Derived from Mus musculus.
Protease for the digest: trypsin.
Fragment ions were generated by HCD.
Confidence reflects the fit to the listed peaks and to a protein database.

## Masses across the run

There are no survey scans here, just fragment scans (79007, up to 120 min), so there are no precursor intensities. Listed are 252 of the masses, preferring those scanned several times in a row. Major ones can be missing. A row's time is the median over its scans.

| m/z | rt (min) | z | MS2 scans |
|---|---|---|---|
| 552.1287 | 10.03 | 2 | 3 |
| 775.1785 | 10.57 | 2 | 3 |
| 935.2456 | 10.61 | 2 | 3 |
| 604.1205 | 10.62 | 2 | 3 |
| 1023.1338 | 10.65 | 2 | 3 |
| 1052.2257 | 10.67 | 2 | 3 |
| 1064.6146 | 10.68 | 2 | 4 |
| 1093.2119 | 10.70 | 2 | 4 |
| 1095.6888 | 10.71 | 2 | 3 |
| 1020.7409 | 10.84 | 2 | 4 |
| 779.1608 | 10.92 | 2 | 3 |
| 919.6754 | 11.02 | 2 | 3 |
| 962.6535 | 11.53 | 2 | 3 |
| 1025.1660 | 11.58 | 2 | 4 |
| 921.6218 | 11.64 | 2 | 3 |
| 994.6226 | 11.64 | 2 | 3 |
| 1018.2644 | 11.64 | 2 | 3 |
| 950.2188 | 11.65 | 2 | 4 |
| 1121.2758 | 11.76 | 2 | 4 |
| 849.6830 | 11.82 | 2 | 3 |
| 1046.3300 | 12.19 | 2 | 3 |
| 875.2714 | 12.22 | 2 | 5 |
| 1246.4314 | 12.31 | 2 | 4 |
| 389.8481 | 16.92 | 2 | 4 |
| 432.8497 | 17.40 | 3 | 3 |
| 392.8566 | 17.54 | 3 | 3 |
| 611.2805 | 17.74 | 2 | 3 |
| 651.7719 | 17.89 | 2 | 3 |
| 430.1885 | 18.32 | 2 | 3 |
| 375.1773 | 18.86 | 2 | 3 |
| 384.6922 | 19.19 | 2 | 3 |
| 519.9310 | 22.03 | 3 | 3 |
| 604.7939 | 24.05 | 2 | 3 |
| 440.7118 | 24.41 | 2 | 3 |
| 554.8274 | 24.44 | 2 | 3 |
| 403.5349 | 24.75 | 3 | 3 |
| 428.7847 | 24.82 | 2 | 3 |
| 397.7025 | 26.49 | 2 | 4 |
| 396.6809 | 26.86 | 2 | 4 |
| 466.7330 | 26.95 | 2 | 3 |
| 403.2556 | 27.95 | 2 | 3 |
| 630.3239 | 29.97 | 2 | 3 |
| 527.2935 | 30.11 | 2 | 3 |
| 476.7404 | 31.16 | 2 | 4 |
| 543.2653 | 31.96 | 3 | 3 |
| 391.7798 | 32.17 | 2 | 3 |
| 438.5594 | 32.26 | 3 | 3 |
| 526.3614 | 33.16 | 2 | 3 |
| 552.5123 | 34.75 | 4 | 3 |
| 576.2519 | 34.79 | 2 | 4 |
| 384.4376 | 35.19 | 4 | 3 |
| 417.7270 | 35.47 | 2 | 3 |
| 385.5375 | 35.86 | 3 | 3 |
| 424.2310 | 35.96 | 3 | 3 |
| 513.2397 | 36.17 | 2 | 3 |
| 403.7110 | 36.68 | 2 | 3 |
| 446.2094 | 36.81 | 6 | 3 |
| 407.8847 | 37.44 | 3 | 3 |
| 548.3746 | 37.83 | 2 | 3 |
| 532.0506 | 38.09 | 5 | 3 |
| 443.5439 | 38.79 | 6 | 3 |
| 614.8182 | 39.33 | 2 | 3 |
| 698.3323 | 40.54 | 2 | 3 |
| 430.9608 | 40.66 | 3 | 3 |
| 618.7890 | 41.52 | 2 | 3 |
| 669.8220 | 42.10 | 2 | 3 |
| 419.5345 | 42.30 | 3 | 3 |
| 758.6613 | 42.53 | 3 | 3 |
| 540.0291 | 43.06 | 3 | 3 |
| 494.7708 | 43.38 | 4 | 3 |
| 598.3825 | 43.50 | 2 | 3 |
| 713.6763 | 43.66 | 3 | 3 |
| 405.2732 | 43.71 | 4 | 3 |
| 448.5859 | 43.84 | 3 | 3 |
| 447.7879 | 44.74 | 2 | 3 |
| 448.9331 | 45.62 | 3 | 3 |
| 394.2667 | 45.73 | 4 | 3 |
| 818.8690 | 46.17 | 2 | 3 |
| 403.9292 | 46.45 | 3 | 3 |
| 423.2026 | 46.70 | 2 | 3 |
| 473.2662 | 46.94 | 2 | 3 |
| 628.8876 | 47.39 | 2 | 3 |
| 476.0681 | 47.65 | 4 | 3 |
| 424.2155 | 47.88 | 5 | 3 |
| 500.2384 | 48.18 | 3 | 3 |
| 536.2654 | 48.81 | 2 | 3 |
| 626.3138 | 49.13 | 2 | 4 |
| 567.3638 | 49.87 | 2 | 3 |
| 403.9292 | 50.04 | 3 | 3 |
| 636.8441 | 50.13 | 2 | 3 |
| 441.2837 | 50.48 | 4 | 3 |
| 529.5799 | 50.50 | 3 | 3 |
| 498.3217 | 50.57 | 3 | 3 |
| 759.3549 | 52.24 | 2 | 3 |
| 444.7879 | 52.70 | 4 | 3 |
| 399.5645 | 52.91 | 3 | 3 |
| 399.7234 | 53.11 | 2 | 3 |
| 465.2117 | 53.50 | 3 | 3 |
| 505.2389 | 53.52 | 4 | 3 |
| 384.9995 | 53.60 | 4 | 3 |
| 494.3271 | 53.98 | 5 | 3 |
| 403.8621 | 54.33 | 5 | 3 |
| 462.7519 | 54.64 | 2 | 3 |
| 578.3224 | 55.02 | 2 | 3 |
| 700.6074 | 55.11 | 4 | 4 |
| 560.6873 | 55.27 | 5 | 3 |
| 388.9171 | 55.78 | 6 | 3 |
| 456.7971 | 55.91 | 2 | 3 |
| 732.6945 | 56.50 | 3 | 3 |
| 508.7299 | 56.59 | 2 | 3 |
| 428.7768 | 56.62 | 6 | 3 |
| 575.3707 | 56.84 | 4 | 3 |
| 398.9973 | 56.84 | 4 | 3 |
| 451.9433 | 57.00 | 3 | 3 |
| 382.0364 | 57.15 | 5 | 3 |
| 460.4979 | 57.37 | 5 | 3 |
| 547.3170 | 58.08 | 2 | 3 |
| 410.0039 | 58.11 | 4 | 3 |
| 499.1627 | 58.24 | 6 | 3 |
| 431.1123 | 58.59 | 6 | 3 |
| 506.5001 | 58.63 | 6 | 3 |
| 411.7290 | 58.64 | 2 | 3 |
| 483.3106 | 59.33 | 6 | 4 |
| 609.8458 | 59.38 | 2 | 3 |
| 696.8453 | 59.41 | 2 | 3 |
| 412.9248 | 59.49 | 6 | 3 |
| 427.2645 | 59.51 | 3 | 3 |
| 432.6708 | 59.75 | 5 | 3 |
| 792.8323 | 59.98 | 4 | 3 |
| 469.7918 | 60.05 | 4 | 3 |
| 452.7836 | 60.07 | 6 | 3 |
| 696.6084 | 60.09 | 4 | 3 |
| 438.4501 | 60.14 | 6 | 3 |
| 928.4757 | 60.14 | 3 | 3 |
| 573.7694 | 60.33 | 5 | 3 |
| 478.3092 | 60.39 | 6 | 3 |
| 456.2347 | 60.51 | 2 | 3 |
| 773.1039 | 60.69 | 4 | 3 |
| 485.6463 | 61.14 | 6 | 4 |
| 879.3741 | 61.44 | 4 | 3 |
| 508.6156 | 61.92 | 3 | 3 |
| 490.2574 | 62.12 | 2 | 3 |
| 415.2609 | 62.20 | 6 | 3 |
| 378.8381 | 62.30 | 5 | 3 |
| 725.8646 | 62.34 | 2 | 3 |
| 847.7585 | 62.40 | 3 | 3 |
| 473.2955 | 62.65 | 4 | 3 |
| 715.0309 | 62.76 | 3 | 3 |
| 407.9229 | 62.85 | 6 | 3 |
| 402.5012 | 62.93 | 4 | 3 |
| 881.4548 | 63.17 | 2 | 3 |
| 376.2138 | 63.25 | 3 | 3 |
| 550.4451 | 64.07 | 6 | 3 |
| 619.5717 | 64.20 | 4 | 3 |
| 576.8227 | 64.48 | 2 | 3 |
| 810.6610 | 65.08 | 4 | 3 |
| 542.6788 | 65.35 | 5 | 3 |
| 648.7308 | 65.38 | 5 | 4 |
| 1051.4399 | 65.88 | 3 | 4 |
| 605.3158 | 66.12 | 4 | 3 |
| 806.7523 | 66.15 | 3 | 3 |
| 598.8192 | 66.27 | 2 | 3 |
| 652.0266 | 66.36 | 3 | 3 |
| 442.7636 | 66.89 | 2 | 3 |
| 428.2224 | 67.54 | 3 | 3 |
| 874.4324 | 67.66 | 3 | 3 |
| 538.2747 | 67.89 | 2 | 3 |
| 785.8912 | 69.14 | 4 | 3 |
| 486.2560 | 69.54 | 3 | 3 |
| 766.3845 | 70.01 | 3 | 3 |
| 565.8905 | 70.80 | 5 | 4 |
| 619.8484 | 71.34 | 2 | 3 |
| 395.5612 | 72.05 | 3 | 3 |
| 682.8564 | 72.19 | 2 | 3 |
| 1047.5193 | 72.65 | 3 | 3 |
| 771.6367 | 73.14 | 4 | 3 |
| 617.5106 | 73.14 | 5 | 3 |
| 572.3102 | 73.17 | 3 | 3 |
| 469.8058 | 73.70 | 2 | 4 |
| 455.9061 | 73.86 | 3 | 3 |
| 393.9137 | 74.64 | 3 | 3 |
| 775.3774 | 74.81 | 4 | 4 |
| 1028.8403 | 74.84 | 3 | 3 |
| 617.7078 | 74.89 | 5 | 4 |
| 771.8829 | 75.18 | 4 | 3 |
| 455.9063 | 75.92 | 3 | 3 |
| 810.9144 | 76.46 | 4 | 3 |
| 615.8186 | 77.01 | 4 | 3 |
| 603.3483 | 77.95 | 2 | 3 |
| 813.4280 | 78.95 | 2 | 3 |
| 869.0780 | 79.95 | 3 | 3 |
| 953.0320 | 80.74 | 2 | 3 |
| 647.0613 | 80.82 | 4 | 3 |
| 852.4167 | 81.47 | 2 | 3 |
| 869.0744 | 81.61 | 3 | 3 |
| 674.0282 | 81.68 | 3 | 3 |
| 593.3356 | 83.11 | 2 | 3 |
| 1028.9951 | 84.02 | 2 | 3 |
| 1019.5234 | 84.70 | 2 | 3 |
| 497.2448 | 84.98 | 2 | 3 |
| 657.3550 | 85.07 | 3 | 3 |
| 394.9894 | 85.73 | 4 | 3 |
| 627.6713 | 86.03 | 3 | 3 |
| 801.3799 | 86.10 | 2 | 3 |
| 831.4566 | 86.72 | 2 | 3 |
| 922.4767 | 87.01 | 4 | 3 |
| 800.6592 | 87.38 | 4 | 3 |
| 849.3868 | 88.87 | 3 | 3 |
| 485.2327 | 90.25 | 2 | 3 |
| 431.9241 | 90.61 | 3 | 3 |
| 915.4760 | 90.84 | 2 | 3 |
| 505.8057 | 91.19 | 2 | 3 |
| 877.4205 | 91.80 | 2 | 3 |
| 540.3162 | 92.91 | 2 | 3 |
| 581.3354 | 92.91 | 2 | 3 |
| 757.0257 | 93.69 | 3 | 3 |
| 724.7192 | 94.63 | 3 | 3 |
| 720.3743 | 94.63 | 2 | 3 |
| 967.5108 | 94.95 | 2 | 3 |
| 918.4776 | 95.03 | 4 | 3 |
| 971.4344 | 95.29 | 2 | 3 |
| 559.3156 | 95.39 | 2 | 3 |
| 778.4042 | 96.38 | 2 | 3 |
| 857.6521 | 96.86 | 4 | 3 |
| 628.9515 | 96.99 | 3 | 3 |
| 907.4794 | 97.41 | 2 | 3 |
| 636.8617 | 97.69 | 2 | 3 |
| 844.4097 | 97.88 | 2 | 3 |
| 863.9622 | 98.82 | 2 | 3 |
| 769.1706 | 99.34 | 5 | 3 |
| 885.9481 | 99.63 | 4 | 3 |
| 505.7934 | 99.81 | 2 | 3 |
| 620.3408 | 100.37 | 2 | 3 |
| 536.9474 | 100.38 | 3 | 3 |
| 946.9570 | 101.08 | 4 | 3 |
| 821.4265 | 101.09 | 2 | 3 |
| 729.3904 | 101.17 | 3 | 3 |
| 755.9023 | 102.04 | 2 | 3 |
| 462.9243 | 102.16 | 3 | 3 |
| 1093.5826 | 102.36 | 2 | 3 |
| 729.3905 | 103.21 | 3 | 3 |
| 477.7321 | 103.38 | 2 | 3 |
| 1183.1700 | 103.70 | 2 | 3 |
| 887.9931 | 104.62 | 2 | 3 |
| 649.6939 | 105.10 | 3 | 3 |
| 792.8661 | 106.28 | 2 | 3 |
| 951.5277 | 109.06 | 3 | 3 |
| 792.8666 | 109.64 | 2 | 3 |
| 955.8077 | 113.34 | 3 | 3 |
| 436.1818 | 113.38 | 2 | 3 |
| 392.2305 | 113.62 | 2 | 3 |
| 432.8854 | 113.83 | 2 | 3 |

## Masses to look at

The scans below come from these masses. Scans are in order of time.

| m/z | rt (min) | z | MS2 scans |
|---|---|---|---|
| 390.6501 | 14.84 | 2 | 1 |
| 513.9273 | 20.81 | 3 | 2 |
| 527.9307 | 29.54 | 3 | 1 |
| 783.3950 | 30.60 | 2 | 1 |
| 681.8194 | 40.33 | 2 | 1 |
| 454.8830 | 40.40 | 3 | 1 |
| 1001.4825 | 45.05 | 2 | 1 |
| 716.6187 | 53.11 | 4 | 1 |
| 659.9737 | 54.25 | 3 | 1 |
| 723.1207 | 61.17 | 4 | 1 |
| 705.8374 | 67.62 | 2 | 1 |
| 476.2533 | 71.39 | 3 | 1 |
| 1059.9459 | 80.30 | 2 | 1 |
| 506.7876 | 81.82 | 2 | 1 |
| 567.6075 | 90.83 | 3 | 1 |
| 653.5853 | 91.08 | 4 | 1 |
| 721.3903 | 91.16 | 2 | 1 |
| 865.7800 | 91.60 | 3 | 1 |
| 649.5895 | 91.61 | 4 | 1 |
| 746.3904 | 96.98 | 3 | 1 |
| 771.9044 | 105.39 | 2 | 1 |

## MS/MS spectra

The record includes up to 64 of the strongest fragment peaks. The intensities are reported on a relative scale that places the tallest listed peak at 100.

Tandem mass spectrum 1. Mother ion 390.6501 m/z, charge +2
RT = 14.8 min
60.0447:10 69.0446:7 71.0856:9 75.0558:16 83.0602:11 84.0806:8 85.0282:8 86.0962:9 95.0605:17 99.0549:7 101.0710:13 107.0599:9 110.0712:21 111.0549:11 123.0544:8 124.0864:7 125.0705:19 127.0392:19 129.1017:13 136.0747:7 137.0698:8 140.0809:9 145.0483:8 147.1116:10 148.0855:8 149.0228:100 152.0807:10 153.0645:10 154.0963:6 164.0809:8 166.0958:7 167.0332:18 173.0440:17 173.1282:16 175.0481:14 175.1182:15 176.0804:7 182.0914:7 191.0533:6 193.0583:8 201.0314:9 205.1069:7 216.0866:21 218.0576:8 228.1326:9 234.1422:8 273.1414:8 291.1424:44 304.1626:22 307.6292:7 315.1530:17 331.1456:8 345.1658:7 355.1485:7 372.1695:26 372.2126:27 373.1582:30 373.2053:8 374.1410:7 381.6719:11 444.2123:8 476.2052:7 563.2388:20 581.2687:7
Annotation:
y2	304.1626
y5	563.2388
y1	175.1182
Imm-S	60.0447
b2	218.0576
y4	476.2052
Proposed peptide: GC[+57.0215]SGDER
Certainty: 0.90

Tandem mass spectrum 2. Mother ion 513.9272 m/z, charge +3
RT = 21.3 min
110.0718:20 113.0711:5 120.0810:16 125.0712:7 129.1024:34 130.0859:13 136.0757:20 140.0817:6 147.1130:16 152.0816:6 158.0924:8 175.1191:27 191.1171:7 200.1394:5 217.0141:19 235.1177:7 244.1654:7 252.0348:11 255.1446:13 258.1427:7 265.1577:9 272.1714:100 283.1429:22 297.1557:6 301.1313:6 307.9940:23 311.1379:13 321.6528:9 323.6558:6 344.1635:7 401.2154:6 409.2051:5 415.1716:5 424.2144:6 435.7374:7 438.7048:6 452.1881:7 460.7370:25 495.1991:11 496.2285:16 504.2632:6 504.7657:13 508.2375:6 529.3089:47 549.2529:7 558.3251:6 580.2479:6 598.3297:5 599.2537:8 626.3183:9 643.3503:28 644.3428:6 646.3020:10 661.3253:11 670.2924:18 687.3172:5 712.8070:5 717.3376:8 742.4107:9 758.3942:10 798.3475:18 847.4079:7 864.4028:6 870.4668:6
Annotation:
y4	529.3089
y1-H2O	129.1024
y5	643.3503
Imm-H	110.0718
b7	798.3475
b6	670.2924
y1	147.1130
Imm-F	120.0810
y1-NH3	130.0859
y11^2	661.3253
y5-NH3	626.3183
y6	742.4107
y4^2	265.1577
b5	599.2537
y7^2	435.7374
int(HNEA)	452.1881
a2	191.1171
y7	870.4668
Proposed peptide: AFHNEAQVNPERK
Certainty: 0.99

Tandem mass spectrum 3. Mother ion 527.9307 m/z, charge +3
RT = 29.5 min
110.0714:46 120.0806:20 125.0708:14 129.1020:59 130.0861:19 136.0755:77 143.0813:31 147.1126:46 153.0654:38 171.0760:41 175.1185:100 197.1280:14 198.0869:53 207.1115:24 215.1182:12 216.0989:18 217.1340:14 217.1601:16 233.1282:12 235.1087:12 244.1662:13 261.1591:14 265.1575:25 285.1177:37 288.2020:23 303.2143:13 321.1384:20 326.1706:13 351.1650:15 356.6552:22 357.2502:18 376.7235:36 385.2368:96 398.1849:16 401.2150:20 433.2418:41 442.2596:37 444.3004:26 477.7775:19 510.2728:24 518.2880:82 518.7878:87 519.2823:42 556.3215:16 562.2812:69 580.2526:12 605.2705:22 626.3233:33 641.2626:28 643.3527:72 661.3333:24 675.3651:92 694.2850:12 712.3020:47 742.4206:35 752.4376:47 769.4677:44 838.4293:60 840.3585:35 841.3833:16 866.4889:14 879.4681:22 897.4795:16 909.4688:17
Compared with scan 2, this peptide measures about 42.01 Da heavier. The peaks in common include that scan's y1, y4^2, y5, y6 and y11^2. Moved by the same mass: scan 2's b5 to 641.2626, b6 to 712.3020, b7 to 840.3585.
Annotation:
y5	643.3527
y1-H2O	129.1020
b6	712.3020
Imm-H	110.0714
y1	147.1126
b7	840.3585
y6	742.4206
y5-NH3	626.3233
b5	641.2626
y4^2	265.1575
y11^2	661.3333
b6^2	356.6552
b5^2	321.1384
Imm-F	120.0806
y1-NH3	130.0861
b3	398.1849
y2	303.2143
a2	233.1282
b6-H2O	694.2850
Proposed peptide: [+42.0106]-AFHNEAQVNPERK
Certainty: 0.80

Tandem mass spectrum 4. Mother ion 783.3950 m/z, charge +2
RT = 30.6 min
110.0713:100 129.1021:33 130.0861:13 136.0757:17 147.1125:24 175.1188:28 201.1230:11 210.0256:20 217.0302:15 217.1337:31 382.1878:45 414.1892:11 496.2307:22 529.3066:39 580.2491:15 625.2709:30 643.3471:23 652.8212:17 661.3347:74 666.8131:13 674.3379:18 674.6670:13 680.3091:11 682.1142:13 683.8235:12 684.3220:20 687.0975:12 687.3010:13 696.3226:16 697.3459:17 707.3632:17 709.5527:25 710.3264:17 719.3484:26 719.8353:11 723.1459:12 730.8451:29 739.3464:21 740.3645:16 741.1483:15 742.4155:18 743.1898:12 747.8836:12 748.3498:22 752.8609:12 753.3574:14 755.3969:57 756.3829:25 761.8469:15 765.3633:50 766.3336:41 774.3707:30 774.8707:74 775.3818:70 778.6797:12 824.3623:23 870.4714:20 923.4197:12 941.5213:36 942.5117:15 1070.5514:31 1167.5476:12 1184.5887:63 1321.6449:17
Against scan 2, the neutral mass is about 26.02 Da heavier. Recurring here: that scan's y1, y4, y5, y6, y7 and y11^2. Shifted by that mass: scan 2's b5 to 625.2709, b6 to 696.3226, b7 to 824.3623.
Annotation:
Imm-H	110.0713
parent-NH3^2	774.8707
y11^2	661.3347
y10	1184.5887
b3	382.1878
y4	529.3066
y8	941.5213
y1-H2O	129.1021
a2	217.1337
y9	1070.5514
b5	625.2709
parent-H2O^2	774.3707
y1	147.1125
b7	824.3623
y5	643.3471
b4	496.2307
y7	870.4714
y6	742.4155
y11	1321.6449
y11-NH3^2	652.8212
b12^2	710.3264
b6	696.3226
y1-NH3	130.0861
y10-NH3	1167.5476
b8	923.4197
Proposed peptide: [+26.0157]-AFHNEAQVNPERK
Certainty: 0.65

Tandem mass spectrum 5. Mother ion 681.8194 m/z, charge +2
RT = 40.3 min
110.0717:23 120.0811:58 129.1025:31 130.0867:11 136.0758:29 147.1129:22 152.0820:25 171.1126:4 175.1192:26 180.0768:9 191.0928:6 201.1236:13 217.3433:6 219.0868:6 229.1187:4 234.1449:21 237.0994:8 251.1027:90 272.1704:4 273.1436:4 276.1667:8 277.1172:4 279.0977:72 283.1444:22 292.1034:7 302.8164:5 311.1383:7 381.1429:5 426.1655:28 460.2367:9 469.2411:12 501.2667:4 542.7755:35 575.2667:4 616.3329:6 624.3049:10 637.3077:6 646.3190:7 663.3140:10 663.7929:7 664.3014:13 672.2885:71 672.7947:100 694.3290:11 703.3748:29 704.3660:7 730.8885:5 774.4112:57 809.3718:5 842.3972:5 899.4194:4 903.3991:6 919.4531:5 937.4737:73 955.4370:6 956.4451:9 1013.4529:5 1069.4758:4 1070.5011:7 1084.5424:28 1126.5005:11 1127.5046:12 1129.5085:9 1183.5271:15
Annotation:
a2	251.1027
y8	937.4737
b2	279.0977
Imm-F	120.0811
y7	774.4112
y9^2	542.7755
y1-H2O	129.1025
y6	703.3748
Imm-Y	136.0758
y9	1084.5424
b3	426.1655
int(YF-CO)	283.1444
y1	147.1129
y2	234.1449
y8^2	469.2411
y1-NH3	130.0867
y10^2	624.3049
y4	460.2367
int(YF)	311.1383
b7	903.3991
Proposed peptide: DYFYASRPESK
Certainty: 0.99

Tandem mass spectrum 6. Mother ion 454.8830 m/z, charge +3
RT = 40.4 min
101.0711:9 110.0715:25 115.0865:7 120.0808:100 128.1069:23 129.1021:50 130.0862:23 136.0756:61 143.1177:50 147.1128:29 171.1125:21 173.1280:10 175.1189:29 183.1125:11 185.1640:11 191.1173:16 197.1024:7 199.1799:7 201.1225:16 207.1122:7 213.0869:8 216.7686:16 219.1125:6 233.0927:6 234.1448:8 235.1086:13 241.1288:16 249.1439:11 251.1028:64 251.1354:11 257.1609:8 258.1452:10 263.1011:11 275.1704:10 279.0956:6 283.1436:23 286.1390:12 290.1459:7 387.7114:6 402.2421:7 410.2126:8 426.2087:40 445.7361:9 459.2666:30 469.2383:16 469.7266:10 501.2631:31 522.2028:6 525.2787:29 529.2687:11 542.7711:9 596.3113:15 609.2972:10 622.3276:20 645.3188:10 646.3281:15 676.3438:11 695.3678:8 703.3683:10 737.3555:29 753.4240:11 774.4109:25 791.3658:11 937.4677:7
The same neutral mass as scan 5, at another charge and at about the same time. Shared peaks include that scan's b2, y1, y2, y6, y7, y8, y8^2 and y9^2.
Annotation:
Imm-F	120.0808
a2	251.1028
Imm-Y	136.0756
y1-H2O	129.1021
y1	147.1128
y7	774.4109
y1-NH3	130.0862
y8^2	469.2383
y6	703.3683
y9^2	542.7711
y2	234.1448
y8	937.4677
y7^2	387.7114
b2	279.0956
Proposed peptide: DYFYASRPESK
Certainty: 0.99

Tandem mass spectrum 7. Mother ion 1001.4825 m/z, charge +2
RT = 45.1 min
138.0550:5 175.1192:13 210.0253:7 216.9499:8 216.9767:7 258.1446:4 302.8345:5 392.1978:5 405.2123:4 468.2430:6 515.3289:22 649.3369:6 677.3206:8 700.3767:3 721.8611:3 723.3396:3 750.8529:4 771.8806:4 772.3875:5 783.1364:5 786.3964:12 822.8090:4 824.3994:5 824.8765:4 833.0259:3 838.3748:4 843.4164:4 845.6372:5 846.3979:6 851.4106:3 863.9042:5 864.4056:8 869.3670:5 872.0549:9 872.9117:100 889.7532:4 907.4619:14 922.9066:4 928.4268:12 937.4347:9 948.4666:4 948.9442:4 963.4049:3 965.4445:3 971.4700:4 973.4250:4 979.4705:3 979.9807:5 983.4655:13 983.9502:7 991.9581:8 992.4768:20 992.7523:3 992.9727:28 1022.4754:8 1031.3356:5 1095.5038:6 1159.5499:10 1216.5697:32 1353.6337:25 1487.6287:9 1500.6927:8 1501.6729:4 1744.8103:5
Annotation:
y14^2	872.9117
y10	1216.5697
parent-NH3^2	992.9727
y11	1353.6337
y4	515.3289
parent-H2O^2	992.4768
y7	907.4619
y1	175.1192
y15-H2O^2	928.4268
b6	786.3964
y9	1159.5499
b12	1487.6287
y15^2	937.4347
y12	1500.6927
y8	1022.4754
y14-NH3^2	864.4056
y11^2	677.3206
b5	649.3369
b9	1095.5038
y13^2	824.3994
int(PFF)	392.1978
y14	1744.8103
y14-H2O^2	863.9042
y12^2	750.8529
b7	843.4164
b2	258.1446
int(PFFHGH)	723.3396
Proposed peptide: KEPFFHGHDNYDQLVR
Certainty: 0.99

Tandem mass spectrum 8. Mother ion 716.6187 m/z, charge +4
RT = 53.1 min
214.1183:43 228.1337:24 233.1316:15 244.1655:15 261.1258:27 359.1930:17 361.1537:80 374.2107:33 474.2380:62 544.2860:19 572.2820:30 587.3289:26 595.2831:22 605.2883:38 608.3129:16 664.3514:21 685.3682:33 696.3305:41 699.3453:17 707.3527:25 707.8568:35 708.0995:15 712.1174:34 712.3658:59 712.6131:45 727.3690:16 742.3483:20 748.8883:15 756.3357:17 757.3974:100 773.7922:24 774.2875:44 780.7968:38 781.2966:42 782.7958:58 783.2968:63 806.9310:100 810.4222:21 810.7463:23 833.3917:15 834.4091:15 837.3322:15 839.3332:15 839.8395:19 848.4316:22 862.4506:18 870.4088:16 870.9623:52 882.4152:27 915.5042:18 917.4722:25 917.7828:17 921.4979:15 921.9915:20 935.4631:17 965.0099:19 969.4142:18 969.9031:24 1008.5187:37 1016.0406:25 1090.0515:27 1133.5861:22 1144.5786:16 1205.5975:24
Annotation:
y13^2	806.9310
y12^2	757.3974
parent-NH3^4	712.3658
y14^2	870.9623
parent-NH3^4 M+1	712.6131
y5	696.3305
y17^2	1008.5187
parent-H2O^4	712.1174
b6	685.3682
b5	572.2820
y18^2	1090.0515
b18^2	1016.0406
y23^3	917.4722
y4	595.2831
b7	848.4316
y20^3	810.4222
y10^2	664.3514
y15^2 M+1	921.9915
y16^2	965.0099
a5	544.2860
y14-NH3^2	862.4506
b8	935.4631
y15^2	921.4979
y12-NH3^2	748.8883
y6	833.3917
Proposed peptide: LGYTHLYSSTQVSVRPLQHTQYER
Certainty: 0.99

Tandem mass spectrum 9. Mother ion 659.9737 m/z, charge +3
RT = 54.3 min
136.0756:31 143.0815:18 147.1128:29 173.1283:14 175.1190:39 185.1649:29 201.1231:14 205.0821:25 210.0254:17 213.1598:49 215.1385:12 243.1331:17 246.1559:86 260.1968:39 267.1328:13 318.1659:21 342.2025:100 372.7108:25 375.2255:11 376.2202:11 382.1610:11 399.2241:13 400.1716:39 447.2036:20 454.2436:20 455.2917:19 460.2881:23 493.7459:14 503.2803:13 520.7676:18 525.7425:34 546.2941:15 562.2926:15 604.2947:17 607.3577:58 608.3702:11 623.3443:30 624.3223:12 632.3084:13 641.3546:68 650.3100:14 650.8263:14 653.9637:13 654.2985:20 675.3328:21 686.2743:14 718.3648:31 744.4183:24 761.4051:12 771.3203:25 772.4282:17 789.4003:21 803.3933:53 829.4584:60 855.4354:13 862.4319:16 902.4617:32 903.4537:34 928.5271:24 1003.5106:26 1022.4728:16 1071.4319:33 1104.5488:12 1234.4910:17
Annotation: no ion series assigned
Proposed peptide: no confident match

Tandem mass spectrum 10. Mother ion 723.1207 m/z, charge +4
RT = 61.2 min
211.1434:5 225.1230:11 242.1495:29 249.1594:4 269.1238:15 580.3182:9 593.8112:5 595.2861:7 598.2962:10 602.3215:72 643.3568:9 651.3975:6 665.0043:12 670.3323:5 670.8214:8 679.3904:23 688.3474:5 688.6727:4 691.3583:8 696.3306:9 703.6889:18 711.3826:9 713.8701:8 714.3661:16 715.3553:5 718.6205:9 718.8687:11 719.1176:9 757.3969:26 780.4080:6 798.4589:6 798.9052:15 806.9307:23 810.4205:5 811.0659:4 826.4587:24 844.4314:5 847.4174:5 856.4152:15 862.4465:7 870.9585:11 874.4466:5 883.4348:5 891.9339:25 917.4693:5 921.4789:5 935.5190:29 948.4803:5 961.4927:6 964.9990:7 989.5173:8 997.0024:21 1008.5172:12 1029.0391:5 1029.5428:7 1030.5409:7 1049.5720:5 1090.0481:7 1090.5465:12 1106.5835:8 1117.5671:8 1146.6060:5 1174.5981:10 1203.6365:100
Against scan 8, this peptide measures about 26.01 Da heavier. Shared peaks include that scan's y12^2, y13^2, y14^2, y15^2, y17^2, y18^2, y20^3 and y23^3. Moved by the same mass, divided by the ion's charge: scan 8's b5 to 598.2962, b6 to 711.3826, b7 to 874.4466, b8 to 961.4927, b18^2 to 1029.0391.
Annotation:
b21-NH3^2	1203.6365
y12^2	757.3969
y13^2	806.9307
y17^2	1008.5172
y18^2 M+1	1090.5465
y14^2	870.9585
parent-NH3^4	718.8687
b5	598.2962
parent-NH3^4 M+1	719.1176
y5	696.3306
parent-H2O^4	718.6205
b6	711.3826
y11^2	713.8701
b17^2	964.9990
y18^2	1090.0481
b18^2 M+1	1029.5428
y4	595.2861
y14-NH3^2	862.4465
b8	961.4927
y23^4	688.3474
y20^3	810.4205
b7	874.4466
b18^2	1029.0391
y19^2	1146.6060
y15^2	921.4789
y23^3	917.4693
Proposed peptide: [+26.0157]-LGYTHLYSSTQVSVRPLQHTQYER
Certainty: 0.60

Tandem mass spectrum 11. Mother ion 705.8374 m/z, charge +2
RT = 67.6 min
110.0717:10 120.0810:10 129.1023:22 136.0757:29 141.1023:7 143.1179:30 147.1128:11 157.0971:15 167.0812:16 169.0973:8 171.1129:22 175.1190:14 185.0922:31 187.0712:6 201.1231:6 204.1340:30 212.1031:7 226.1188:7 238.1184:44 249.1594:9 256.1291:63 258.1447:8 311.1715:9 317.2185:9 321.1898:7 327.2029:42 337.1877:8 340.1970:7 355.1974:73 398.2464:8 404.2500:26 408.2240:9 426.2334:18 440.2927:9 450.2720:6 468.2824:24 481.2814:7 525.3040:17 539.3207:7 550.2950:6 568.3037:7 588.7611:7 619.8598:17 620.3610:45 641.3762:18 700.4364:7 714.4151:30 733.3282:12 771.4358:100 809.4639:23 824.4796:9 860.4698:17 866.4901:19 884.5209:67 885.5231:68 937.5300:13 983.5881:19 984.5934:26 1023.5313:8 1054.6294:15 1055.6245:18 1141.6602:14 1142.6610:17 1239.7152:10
Annotation:
Imm-Y	136.0757
y7	860.4698
y1	175.1190
y8	1023.5313
y6	700.4364
b2	187.0712
Proposed peptide: GENSYC[+57.0215]LEAIVR
Certainty: 0.70

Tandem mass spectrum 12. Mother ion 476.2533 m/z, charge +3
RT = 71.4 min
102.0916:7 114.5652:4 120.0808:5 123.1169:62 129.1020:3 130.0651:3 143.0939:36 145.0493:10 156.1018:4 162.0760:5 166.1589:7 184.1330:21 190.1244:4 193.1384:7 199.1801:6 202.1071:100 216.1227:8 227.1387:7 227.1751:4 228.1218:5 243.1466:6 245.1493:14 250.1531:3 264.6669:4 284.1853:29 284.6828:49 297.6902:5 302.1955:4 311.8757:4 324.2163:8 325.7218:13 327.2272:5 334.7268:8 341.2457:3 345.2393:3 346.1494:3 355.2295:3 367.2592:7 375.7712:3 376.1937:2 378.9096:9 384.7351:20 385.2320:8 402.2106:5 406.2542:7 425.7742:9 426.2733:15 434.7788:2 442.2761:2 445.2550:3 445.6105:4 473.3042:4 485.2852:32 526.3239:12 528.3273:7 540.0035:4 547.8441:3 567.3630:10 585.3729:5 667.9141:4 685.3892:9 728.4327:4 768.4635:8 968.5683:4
Annotation:
a2	199.1801
b2	227.1751
y3	376.1937
Proposed peptide: LIIQWNGPESNR
Certainty: 0.60

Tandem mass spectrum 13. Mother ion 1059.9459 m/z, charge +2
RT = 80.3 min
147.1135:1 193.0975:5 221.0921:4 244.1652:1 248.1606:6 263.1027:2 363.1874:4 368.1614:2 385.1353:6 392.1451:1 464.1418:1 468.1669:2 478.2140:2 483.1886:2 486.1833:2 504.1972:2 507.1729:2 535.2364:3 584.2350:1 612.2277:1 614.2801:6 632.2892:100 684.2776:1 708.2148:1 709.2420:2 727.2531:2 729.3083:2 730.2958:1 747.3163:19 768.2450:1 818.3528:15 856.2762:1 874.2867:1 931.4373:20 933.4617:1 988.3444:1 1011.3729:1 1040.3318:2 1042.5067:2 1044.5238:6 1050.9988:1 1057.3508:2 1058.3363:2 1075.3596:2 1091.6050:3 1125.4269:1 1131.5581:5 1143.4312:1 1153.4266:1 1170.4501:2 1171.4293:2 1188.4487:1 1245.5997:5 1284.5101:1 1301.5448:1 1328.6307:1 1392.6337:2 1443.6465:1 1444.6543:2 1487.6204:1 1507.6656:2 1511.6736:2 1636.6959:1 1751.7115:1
Annotation:
y6	632.2892
y9	931.4373
y7	747.3163
y8	818.3528
int(DPGD)	385.1353
y6-H2O	614.2801
y10	1044.5238
y2	248.1606
y11	1131.5581
a2	193.0975
y12	1245.5997
b2	221.0921
y3	363.1874
y5	535.2364
y14	1507.6656
int(FD)	263.1027
y13	1392.6337
b10-NH3	1171.4293
int(PGDDT)	486.1833
b9	1075.3596
y7-H2O	729.3083
b9-NH3	1058.3363
b10-H2O	1170.4501
int(FDED)	507.1729
b3	368.1614
b4	483.1886
b9-H2O	1057.3508
b6	727.2531
y4	478.2140
b6-H2O	709.2420
y1	147.1135
b7-H2O	856.2762
int(DM[+15.9949]NS)	464.1418
b8	988.3444
y13-CH4SO	1328.6307
b7	874.2867
b10	1188.4487
b13	1487.6204
y15	1636.6959
b11	1301.5448
y7-NH3	730.2958
a5	584.2350
int(FDE)	392.1451
b5	612.2277
y16	1751.7115
b9-CH4SO	1011.3729
b11-NH3	1284.5101
Proposed peptide: GYFDEDM[+15.9949]NSILADPGDDTK
Certainty: 0.99

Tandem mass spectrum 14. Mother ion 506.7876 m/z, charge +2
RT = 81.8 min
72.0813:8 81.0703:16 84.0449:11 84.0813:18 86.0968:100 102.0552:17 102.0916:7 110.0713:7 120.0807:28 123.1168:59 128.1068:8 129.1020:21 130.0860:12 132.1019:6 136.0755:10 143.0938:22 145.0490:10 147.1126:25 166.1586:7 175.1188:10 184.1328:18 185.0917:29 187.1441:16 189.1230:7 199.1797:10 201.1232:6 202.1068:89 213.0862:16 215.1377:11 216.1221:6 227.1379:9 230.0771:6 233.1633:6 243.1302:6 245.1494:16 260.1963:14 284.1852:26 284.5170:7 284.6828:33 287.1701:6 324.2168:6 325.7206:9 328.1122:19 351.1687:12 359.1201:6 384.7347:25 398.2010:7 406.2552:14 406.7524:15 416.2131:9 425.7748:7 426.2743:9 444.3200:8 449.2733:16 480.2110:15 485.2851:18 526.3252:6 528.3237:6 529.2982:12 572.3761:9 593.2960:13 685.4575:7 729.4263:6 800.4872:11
Annotation:
Imm-L/I	86.0968
a2	185.0917
y1	147.1126
y1-H2O	129.1020
b3	328.1122
Imm-K-NH3	84.0813
y8^2	449.2733
b2	213.0862
y2	260.1963
y1-NH3	130.0860
y7	800.4872
Imm-Q-NH3	84.0449
y5	572.3761
y4	444.3200
y6	685.4575
Proposed peptide: DPDLQALLK
Certainty: 0.99

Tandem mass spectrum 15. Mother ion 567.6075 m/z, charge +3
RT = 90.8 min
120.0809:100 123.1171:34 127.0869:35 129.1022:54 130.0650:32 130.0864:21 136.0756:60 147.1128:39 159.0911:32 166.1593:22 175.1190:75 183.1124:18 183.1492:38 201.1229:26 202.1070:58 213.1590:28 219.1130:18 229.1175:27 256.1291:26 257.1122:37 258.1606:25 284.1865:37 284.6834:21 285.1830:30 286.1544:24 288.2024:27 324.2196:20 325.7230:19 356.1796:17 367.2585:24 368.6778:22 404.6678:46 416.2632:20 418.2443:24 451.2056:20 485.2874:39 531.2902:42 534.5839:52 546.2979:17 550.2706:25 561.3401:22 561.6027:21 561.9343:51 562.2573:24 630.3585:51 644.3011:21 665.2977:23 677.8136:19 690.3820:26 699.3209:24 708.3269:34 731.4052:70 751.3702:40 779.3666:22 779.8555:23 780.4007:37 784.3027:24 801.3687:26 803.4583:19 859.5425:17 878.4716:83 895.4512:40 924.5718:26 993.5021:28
Annotation:
Imm-F	120.0809
y1	175.1190
y13^3	534.5839
parent-NH3^3	561.9343
y7	780.4007
y12^2	708.3269
Imm-W	159.0911
y13^2	801.3687
a2	258.1606
b2	286.1544
y12-H2O^2	699.3209
y4	418.2443
parent-H2O^3	561.6027
y11^2	644.3011
y5	546.2979
Proposed peptide: VWQLQDLSFQTAAR with a calcium ion in place of two protons (+37.947 Da) (unlocalised)
Certainty: 0.90

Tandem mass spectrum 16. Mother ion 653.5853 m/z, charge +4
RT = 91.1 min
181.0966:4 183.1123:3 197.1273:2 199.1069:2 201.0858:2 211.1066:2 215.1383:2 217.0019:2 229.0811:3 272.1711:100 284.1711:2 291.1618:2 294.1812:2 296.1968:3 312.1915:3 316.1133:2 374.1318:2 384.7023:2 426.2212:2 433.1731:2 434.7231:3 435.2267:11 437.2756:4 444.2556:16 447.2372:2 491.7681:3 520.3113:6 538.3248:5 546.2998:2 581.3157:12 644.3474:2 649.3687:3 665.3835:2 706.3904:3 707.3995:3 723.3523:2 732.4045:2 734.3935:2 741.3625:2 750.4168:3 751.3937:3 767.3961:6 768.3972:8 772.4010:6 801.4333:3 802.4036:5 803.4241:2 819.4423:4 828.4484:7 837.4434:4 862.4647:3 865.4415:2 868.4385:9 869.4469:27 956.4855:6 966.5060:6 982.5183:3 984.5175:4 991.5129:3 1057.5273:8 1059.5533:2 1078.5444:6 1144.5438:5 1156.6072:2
Annotation:
y7	869.4469
y7^2	435.2267
y9	1057.5273
y6	772.4010
b9-H2O	966.5060
y8	956.4855
b10	1144.5438
b8-H2O	819.4423
b8	837.4434
b9	984.5175
b6	649.3687
b7	750.4168
int(PTL)	312.1915
y10	1156.6072
b7-H2O	732.4045
y13^2	734.3935
int(PTL-H2O)	294.1812
y2	284.1711
y3	447.2372
y4	546.2998
y7-H2O^2	426.2212
Proposed peptide: [+42.0106]-LLSHGVTSFC[+57.0215]PTLVTSPPEVYHK
Certainty: 0.75

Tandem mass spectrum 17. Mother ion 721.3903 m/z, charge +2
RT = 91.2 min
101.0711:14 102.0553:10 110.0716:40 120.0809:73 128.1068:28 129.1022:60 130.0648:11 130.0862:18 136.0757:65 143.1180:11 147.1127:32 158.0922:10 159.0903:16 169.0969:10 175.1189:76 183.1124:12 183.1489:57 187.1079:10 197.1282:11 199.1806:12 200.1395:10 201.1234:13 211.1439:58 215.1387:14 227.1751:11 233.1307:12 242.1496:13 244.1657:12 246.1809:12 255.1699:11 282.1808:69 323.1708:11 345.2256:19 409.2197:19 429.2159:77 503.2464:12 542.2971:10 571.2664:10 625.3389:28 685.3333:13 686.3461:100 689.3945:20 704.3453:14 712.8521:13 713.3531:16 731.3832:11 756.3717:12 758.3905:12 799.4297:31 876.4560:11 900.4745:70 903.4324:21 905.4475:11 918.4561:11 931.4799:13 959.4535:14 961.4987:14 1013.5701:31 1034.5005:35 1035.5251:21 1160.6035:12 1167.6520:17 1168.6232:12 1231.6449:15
Annotation:
y6	686.3461
b4	429.2159
y1	175.1189
y8	900.4745
b3	282.1808
b2	211.1439
a2	183.1489
y9	1013.5701
y7	799.4297
b6-H2O	625.3389
parent-CH4SO^2	689.3945
y3	345.2256
y11	1231.6449
int(LT)	215.1387
y10	1160.6035
int(LT-H2O)	197.1282
y1-NH3	158.0922
Imm-E	102.0553
b5	542.2971
Proposed peptide: [+26.0157]-LAAM[+15.9949]LTLPEDVAR
Certainty: 0.85

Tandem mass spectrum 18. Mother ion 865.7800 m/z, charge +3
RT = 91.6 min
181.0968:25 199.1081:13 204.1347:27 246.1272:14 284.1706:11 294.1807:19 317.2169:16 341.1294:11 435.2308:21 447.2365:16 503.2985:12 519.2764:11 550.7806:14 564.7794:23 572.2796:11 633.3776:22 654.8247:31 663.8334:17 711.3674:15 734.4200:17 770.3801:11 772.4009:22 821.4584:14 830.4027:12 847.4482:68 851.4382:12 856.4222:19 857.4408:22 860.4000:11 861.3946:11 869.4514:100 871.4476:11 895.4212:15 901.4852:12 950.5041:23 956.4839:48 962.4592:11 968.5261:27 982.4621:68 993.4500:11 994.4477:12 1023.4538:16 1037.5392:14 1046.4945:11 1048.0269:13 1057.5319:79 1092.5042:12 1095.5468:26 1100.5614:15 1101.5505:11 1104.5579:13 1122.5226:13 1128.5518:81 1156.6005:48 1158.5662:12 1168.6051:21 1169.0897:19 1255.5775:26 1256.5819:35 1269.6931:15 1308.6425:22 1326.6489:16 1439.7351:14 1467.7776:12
Annotation:
y7	869.4514
b10	1128.5518
y9	1057.5319
y10	1156.6005
y8	956.4839
b12-H2O^2	654.8247
b9	968.5261
int(PT-H2O)	181.0968
b9-H2O	950.5041
b10^2	564.7794
y6	772.4009
b6	633.3776
b12-H2O	1308.6425
y7^2	435.2308
b12^2	663.8334
b7	734.4200
b12	1326.6489
y3	447.2365
y11	1269.6931
b13-H2O^2	711.3674
a10	1100.5614
b13	1439.7351
b8	821.4584
int(PT)	199.1081
y7-H2O	851.4382
y13	1467.7776
y2	284.1706
Proposed peptide: [+26.0157]-LLSHGVTSFC[+57.0215]PTLVTSPPEVYHK
Certainty: 0.70

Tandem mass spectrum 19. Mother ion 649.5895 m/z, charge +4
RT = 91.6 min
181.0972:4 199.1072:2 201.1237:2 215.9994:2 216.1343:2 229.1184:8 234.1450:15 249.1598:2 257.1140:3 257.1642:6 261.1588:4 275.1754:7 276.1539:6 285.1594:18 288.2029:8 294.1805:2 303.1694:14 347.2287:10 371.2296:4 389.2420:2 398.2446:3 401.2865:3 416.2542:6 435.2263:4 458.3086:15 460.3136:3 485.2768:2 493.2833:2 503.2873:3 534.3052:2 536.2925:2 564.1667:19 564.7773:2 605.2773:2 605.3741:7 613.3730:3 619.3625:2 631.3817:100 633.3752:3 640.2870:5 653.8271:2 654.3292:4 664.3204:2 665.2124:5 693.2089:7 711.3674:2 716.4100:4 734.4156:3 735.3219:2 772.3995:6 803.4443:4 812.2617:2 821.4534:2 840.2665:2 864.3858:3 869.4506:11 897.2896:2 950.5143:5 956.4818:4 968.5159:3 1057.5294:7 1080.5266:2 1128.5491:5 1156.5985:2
Annotation:
y7	869.4506
a6	605.3741
y9	1057.5294
y6	772.3995
b10	1128.5491
b9-H2O	950.5143
b7-H2O	716.4100
y8	956.4818
y7^2	435.2263
b8-H2O	803.4443
b7	734.4156
b9	968.5159
b6	633.3752
b10^2	564.7773
y10	1156.5985
b8	821.4534
b13-H2O^2	711.3674
b5	534.3052
Proposed peptide: [+26.0157]-LLSHGVTSFC[+57.0215]PTLVTSPPEVYHK
Certainty: 0.80

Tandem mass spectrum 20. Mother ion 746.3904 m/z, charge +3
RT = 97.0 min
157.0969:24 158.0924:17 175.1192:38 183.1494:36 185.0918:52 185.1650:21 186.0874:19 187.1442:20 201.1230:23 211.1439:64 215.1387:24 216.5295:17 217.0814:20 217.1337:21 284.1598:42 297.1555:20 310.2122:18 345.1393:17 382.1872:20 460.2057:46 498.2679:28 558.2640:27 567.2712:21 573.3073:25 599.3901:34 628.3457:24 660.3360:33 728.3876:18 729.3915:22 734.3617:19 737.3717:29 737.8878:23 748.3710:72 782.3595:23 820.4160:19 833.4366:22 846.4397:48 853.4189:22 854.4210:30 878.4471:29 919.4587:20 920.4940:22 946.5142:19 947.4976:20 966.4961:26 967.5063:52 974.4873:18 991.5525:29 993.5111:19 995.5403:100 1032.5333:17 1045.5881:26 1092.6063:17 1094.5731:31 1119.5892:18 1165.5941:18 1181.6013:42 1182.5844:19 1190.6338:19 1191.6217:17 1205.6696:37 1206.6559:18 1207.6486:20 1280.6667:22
Annotation:
b8^2	460.2057
y10	1205.6696
y7	878.4471
y8	991.5525
b13^2	737.3717
b10-H2O^2	558.2640
b7	782.3595
a2	217.1337
b10^2	567.2712
b3	382.1872
y18^2	1032.5333
Proposed peptide: [+26.0157]-FAHIDGDHLTLLNVYHAFK
Certainty: 0.70

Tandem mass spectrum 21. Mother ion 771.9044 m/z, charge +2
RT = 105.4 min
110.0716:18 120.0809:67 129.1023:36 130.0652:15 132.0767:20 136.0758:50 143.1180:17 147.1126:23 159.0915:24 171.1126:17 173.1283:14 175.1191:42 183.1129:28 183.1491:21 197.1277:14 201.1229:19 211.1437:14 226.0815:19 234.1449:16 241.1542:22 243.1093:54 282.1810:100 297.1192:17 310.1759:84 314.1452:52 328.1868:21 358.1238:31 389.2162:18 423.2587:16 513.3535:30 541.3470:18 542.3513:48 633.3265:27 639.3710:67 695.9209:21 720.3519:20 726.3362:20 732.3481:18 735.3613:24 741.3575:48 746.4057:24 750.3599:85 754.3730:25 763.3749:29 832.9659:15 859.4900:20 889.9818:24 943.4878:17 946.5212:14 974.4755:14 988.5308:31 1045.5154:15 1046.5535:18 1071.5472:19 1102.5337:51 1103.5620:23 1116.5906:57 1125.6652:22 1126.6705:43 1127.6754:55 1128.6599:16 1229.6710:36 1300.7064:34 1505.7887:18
Annotation:
y9	1116.5906
b2	243.1093
b3	314.1452
y1	175.1191
y10	1229.6710
y11	1300.7064
y8	988.5308
y5	633.3265
y6	746.4057
y7	859.4900
b2-NH3	226.0815
b3-NH3	297.1192
Proposed peptide: NQALQELISELER
Certainty: 0.85

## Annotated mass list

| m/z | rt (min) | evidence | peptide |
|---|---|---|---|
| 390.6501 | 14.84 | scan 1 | GC[+57.0215]SGDER |
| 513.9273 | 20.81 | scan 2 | AFHNEAQVNPERK |
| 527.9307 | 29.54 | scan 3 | [+42.0106]-AFHNEAQVNPERK (uncertain) |
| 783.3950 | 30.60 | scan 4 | [+26.0157]-AFHNEAQVNPERK (uncertain) |
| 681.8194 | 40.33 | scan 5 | DYFYASRPESK |
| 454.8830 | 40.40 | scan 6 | DYFYASRPESK |
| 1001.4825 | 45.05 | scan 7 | KEPFFHGHDNYDQLVR |
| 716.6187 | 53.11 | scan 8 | LGYTHLYSSTQVSVRPLQHTQYER |
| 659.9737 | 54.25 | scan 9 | unassigned |
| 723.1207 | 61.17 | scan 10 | [+26.0157]-LGYTHLYSSTQVSVRPLQHTQYER (uncertain) |
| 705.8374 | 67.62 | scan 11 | GENSYC[+57.0215]LEAIVR (uncertain) |
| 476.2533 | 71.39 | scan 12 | LIIQWNGPESNR (uncertain) |
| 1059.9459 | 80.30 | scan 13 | GYFDEDM[+15.9949]NSILADPGDDTK |
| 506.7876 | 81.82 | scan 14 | DPDLQALLK |
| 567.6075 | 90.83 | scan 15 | VWQLQDLSFQTAAR with a calcium ion in place of two protons (+37.947 Da) (unlocalised) |
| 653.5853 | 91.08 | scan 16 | [+42.0106]-LLSHGVTSFC[+57.0215]PTLVTSPPEVYHK (uncertain) |
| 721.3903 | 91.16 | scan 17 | [+26.0157]-LAAM[+15.9949]LTLPEDVAR |
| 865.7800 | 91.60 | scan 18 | [+26.0157]-LLSHGVTSFC[+57.0215]PTLVTSPPEVYHK (uncertain) |
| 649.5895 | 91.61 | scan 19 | [+26.0157]-LLSHGVTSFC[+57.0215]PTLVTSPPEVYHK (uncertain) |
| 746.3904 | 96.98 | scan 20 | [+26.0157]-FAHIDGDHLTLLNVYHAFK (uncertain) |
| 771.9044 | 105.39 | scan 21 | NQALQELISELER |